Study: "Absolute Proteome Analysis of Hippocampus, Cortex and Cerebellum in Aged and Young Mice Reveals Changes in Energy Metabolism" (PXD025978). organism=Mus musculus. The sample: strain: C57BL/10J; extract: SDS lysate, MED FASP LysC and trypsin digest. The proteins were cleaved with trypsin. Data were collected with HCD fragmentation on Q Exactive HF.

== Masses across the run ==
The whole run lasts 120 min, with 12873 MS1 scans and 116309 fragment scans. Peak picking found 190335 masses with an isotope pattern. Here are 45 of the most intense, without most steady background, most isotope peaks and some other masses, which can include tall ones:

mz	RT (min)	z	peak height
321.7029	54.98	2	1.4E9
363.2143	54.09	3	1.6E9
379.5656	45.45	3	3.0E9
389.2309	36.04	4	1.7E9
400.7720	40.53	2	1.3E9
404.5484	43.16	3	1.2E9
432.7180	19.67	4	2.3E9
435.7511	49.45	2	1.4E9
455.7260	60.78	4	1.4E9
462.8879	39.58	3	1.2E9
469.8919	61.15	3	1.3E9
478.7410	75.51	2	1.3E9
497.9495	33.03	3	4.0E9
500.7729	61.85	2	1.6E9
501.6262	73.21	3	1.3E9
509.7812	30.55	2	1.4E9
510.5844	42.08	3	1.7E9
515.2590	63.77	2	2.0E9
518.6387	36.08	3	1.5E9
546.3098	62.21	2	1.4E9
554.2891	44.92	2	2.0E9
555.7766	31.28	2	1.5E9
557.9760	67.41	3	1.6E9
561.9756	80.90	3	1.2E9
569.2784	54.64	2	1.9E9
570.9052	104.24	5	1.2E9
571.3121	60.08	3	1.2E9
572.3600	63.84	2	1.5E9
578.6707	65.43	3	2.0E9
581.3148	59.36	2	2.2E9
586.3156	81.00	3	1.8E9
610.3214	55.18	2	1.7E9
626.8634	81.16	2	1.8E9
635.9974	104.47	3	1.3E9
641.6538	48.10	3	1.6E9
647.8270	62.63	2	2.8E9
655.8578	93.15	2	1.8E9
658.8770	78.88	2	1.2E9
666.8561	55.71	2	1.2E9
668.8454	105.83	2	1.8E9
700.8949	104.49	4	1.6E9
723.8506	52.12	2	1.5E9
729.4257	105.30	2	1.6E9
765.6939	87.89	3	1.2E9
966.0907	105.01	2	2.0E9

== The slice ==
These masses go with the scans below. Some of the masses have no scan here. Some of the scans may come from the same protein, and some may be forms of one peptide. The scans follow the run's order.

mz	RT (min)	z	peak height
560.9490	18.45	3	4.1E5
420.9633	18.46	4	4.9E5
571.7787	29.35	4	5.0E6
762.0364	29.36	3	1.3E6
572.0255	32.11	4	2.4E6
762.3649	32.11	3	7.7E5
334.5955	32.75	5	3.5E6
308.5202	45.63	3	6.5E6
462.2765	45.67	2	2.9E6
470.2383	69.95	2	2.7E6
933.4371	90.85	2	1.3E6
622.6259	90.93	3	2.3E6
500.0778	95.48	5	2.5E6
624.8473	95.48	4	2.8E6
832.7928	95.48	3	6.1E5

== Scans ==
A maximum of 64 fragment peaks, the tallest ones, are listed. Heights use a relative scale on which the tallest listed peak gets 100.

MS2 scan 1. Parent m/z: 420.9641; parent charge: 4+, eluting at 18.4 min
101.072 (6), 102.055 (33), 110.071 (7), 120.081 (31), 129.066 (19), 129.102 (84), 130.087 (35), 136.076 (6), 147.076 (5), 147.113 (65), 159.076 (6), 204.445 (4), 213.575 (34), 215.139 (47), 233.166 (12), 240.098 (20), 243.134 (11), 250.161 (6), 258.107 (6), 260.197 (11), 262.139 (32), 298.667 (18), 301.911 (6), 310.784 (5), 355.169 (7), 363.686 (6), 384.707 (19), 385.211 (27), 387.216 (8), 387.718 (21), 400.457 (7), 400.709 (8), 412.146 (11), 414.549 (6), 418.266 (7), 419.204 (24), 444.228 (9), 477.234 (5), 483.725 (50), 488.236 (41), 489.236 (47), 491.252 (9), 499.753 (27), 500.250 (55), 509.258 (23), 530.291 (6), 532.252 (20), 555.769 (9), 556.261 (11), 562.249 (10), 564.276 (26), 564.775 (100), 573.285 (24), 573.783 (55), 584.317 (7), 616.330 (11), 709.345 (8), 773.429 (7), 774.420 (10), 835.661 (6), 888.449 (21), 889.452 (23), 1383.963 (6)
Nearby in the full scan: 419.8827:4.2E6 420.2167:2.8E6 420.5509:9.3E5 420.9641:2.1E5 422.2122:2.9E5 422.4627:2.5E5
Assignments: y1-H2O at 129.102; y1 at 147.113; b8++ at 483.725; y1-NH3 at 130.087; E immonium at 102.055; b7++ at 419.204; b9++ at 532.252; y2 at 260.197; b6 at 709.345; H immonium at 110.071; y4 at 418.266; b6++ at 355.169; Q immonium at 101.072; y5-NH3 at 530.291
First choice: SRAQEHQEPAESALK (confidence 0.99)
Protein: Ubiquinone biosynthesis O-methyltransferase, mitochondrial (Coq3, Q8BMS4)

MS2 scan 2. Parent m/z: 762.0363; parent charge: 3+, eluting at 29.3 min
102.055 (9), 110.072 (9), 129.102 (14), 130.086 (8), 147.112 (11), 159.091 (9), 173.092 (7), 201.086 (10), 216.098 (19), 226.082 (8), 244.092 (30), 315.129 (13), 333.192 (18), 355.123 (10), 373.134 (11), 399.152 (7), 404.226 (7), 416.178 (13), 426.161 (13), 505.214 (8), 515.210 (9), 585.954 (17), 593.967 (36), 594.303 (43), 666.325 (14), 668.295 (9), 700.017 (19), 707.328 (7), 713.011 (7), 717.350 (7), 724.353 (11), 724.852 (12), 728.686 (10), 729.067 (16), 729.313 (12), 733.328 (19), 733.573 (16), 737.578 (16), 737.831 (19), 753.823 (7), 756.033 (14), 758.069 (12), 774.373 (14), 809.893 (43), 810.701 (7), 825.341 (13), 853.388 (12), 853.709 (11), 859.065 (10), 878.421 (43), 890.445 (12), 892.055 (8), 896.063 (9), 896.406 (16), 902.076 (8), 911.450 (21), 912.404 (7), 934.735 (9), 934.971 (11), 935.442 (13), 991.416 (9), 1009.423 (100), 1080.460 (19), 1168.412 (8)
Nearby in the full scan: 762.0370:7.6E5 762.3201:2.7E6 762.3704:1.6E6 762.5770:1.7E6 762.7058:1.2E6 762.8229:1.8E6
Assignments: y16++ at 878.421; y15++ at 809.893; y20+++ at 700.017; b7 at 666.325; prec-H2O+++ at 756.033; y14++ at 774.373; b5 at 416.178; b16-H2O++ at 724.852; y17++ at 934.971; H immonium at 110.072; y1-H2O at 102.055; y3 at 404.226; y13++ at 717.350
First choice: GETGALHANTSGSPSVREEQRT (confidence 0.90)
Protein: Ubiquinone biosynthesis O-methyltransferase, mitochondrial (Coq3, Q8BMS4)

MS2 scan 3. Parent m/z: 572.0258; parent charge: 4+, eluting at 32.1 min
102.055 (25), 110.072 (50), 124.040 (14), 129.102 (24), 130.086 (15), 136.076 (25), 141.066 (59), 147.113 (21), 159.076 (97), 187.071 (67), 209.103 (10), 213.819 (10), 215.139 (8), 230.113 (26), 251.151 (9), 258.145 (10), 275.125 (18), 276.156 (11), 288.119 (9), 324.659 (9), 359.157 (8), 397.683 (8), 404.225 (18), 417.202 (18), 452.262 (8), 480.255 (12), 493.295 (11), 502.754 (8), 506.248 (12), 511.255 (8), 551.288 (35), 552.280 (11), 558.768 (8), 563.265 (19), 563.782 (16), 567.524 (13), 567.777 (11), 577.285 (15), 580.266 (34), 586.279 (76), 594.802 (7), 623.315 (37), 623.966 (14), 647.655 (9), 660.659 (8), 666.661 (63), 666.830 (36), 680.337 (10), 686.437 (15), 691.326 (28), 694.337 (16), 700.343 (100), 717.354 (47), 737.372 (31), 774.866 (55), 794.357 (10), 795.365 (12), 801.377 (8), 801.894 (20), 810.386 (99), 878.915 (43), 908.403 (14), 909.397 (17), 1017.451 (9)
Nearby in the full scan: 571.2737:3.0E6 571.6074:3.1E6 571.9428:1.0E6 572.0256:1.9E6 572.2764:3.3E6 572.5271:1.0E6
Against scan 2, this peptide measures about 0.99 Da heavier. Recurring here: scan 2's y3 and y13++. Moved by the same mass, divided by the ion's charge: scan 2's y14++ to 774.866, y15++ to 810.386, y16++ to 878.915, y20+++ to 700.343.
Assignments: y20+++ at 700.343; y15++ at 810.386; a2 at 159.076; y16+++ at 586.279; b2 at 187.071; y19+++ at 666.661; y14++ at 774.866; H immonium at 110.072; y13++ at 717.354; y16++ at 878.915; y11++ at 623.315; y12++ at 666.830; y9++ at 551.288; internal-TGA at 230.113; y1-H2O at 102.055; y3 at 404.225; prec-H2O++++ at 567.524; prec-H2O++++ 13C at 567.777; internal-HA at 209.103; b7-H2O++ at 324.659; internal-LH at 251.151; b3 at 288.119; y18+++ at 647.655; y8++ at 502.754; internal-ETGA at 359.157; b6-H2O at 511.255; y10++ at 594.802
First choice: GETGALHAN(deam)TSGSPSVREEQRT (confidence 0.99)
Protein: Ubiquinone biosynthesis O-methyltransferase, mitochondrial (Coq3, Q8BMS4)

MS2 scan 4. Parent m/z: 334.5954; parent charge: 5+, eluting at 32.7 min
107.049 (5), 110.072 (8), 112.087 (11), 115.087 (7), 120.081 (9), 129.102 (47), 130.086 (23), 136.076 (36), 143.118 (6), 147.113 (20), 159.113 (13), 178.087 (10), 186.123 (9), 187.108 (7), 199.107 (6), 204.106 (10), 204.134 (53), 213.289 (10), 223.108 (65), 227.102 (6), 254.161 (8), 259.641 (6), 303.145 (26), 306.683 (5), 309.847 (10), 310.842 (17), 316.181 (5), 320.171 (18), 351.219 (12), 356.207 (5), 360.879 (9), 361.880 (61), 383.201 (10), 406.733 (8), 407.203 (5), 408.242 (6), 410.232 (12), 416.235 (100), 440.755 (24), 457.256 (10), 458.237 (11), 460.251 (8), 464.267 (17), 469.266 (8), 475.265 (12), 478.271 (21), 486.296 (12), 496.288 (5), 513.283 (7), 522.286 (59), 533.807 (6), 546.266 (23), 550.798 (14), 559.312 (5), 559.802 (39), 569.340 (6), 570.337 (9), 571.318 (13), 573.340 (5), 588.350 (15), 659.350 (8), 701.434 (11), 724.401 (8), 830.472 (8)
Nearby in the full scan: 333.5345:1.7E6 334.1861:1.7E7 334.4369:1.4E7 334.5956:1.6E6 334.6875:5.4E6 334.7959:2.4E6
Assignments: y6++ at 351.219; R-NH3 immonium at 112.087; y6 at 701.434; y12+++ at 457.256; y2-H2O at 254.161; y7-H2O++ at 406.733; y7 at 830.472; y5 at 573.340
First choice: LWQNALLEKTLSPR (confidence 0.30); alternatively another sequence or form (confidence 0.70)
Protein: Protein Aster-A (Gramd1a, Q8VEF1), if the peptide is right

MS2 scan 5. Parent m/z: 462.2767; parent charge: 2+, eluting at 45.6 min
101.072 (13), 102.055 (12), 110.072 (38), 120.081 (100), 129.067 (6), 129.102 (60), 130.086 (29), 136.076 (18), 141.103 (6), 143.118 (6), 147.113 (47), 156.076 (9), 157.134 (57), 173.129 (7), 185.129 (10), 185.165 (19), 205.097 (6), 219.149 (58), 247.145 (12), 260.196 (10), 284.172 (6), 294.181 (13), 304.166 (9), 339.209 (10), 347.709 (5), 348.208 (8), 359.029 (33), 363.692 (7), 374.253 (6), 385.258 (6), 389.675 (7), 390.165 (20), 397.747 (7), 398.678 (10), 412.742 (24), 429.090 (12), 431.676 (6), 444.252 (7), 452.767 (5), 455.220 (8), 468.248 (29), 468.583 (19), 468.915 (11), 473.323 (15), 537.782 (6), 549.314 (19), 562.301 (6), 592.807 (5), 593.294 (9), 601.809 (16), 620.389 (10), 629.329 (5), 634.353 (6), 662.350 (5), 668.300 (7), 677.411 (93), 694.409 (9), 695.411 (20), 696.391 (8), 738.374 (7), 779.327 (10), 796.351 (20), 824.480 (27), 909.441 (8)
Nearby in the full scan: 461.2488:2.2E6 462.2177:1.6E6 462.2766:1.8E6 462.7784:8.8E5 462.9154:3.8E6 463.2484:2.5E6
Assignments: F immonium at 120.081; y6 at 677.411; y1-H2O at 129.102; a2 at 219.149; y1 at 147.113; y1-NH3 at 130.086; y7 at 824.480; y7++ at 412.742; y4 at 473.323; b2 at 247.145; y6++ at 339.209; y5 at 620.389; b3 at 304.166; y3 at 374.253
First choice: VFGFVARK (confidence 0.99)
Protein: Tensin-3 (Tns3, Q5SSZ5)

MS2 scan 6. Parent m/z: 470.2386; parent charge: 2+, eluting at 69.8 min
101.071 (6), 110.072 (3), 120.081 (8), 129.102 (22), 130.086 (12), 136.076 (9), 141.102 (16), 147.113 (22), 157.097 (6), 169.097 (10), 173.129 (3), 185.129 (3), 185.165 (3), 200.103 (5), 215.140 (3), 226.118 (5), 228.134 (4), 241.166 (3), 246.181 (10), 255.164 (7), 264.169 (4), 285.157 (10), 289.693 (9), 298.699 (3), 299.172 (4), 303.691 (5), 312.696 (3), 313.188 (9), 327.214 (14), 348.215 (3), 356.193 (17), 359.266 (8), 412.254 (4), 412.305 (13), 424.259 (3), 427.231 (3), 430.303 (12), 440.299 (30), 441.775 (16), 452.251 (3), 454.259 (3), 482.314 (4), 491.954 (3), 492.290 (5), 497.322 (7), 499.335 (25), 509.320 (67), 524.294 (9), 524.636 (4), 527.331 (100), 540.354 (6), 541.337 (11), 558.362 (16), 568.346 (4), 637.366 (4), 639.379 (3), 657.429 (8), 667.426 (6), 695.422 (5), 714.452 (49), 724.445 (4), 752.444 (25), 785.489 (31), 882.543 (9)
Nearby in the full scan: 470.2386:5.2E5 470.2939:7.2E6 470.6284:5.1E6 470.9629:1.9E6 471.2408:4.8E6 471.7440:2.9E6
Assignments: nothing assigned
First choice: unassigned

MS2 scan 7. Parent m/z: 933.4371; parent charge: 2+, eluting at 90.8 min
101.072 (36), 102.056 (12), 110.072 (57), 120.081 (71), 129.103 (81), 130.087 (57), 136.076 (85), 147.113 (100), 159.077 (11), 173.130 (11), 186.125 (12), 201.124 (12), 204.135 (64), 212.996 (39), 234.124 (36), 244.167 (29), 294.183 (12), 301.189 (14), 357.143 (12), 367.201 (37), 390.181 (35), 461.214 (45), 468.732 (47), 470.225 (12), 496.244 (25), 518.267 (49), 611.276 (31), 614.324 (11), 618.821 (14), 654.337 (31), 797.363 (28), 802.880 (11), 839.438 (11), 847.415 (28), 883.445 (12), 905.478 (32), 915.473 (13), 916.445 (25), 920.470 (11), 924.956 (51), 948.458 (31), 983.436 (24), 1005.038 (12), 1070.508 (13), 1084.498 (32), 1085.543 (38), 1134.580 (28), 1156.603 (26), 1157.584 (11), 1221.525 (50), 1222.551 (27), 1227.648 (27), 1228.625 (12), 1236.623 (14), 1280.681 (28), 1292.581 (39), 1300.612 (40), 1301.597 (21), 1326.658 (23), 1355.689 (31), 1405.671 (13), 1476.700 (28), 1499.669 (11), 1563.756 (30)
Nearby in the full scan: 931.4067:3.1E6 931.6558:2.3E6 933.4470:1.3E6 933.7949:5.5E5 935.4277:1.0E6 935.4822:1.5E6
Assignments: y1 at 147.113; Y immonium at 136.076; y1-H2O at 129.103; F immonium at 120.081; y2 at 204.135; H immonium at 110.072; y1-NH3 at 130.087; y9 at 1221.525; b4 at 461.214; y10 at 1292.581; y3 at 367.201; a2 at 234.124; Q immonium at 101.072; b3 at 390.181; y8 at 1084.498; y5 at 611.276; y12 at 1476.700; y6 at 797.363; y4 at 496.244; y7 at 983.436; y11 at 1405.671; y2-H2O at 186.125; E immonium at 102.056; b8 at 883.445; b12 at 1499.669; y13++ at 802.880
First choice: NFQALAHTWWDEYGK (confidence 0.99)
Protein: Ubiquinone biosynthesis O-methyltransferase, mitochondrial (Coq3, Q8BMS4)

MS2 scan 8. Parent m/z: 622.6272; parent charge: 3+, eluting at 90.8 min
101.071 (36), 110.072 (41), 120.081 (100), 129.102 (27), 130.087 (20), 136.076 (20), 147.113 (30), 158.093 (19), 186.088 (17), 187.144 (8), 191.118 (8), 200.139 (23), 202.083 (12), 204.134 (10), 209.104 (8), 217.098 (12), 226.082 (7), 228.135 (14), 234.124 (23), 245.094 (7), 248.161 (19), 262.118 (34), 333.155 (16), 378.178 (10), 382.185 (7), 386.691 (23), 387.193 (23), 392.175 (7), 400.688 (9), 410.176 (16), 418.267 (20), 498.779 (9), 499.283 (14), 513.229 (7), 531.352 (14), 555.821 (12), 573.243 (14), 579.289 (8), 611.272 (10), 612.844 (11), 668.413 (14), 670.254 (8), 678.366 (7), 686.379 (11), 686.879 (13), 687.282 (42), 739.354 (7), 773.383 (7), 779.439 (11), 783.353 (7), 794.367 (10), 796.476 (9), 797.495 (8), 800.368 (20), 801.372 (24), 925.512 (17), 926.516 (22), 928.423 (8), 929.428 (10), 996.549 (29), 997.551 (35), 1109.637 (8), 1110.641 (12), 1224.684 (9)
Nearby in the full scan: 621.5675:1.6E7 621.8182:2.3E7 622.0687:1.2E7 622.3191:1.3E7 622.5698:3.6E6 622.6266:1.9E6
Same neutral mass as scan 7, at another charge and at about the same time. Recurring here: that scan's y1, y2 and y5.
Assignments: F immonium at 120.081; H immonium at 110.072; Q immonium at 101.071; b2 at 262.118; y1 at 147.113; y1-H2O at 129.102; a2 at 234.124; Y immonium at 136.076; y1-NH3 at 130.087; y2 at 204.134; y5 at 611.272; y13-NH3++ at 794.367; b2-NH3 at 245.094
First choice: NFQALAHTWWDEYGK (confidence 0.90)
Protein: Ubiquinone biosynthesis O-methyltransferase, mitochondrial (Coq3, Q8BMS4)
Likely interfering peptide: SNAHYNLQNAFNLAEQHLGLTK [z=4] - b2 at 202.083; y2 at 248.161; b4 at 410.176; y4 at 418.267; y5 at 531.352; b5 at 573.243; y6 at 668.413; b6 at 687.282; b7 at 800.368; y8 at 925.512; b8 at 928.423; y9 at 996.549; y10 at 1109.637

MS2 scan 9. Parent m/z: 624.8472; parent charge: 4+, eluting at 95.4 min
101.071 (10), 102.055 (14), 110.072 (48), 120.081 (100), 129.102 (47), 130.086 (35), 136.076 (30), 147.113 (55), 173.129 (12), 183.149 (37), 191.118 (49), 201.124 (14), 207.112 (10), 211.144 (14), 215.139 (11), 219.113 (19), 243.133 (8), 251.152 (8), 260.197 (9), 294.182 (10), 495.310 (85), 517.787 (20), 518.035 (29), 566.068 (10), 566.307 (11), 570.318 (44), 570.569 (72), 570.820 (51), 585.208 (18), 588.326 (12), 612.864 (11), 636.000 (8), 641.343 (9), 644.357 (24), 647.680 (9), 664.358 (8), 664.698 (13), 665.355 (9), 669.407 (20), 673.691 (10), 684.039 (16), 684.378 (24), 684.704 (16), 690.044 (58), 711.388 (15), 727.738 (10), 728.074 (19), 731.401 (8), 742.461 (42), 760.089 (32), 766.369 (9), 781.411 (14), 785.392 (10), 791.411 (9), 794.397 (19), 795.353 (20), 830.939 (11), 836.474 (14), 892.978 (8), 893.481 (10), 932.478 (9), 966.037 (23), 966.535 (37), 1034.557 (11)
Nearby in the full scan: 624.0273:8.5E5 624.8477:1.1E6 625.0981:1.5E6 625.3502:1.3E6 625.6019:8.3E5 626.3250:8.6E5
Assignments: F immonium at 120.081; y12+++ at 495.310; y19++++ 13C at 570.569; y17+++ at 690.044; y1 at 147.113; y19++++ 13C2 at 570.820; a2 at 191.118; H immonium at 110.072; y1-H2O at 129.102; y19++++ at 570.318; y12++ at 742.461; internal-PL-CO at 183.149; y16++ 13C at 966.535; y1-NH3 at 130.086; y19+++ at 760.089; y16+++ at 644.357; y16++ at 966.037; y18+++ 13C at 728.074; b2 at 219.113; internal-PL at 211.144; y17++ at 1034.557; b5 at 566.307; y18+++ at 727.738; b7-H2O at 766.369; y2 at 260.197; internal-LH at 251.152
First choice: FAPLHSMNDLRVPFIRDNLLK (confidence 0.90)
Protein: Ubiquinone biosynthesis O-methyltransferase, mitochondrial (Coq3, Q8BMS4)

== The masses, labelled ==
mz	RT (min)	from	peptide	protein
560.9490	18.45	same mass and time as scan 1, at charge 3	SRAQEHQEPAESALK	Coq3
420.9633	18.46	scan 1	SRAQEHQEPAESALK	Coq3
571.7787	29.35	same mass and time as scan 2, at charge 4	GETGALHANTSGSPSVREEQRT	Coq3
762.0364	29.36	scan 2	GETGALHANTSGSPSVREEQRT	Coq3
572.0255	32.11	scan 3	GETGALHAN(deam)TSGSPSVREEQRT	Coq3
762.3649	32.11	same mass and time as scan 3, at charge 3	GETGALHAN(deam)TSGSPSVREEQRT	Coq3
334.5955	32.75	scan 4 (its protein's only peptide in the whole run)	LWQNALLEKTLSPR (only a guess)	Gramd1a, if the peptide is right (rests on one peptide)
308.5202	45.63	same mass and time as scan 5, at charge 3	VFGFVARK	Tns3
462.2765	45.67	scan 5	VFGFVARK	Tns3
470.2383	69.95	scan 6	not assigned	-
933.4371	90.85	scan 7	NFQALAHTWWDEYGK	Coq3
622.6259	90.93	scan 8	NFQALAHTWWDEYGK	Coq3
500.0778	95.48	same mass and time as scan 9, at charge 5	FAPLHSMNDLRVPFIRDNLLK	Coq3
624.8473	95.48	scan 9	FAPLHSMNDLRVPFIRDNLLK	Coq3
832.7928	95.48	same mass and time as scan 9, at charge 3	FAPLHSMNDLRVPFIRDNLLK	Coq3

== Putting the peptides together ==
- Scans 1, 2, 3, 7, 8 and 9: 4 peptides of Ubiquinone biosynthesis O-methyltransferase, mitochondrial (Coq3, Q8BMS4). These scans cover residues 100-135 and 334-370 of its 370 residues.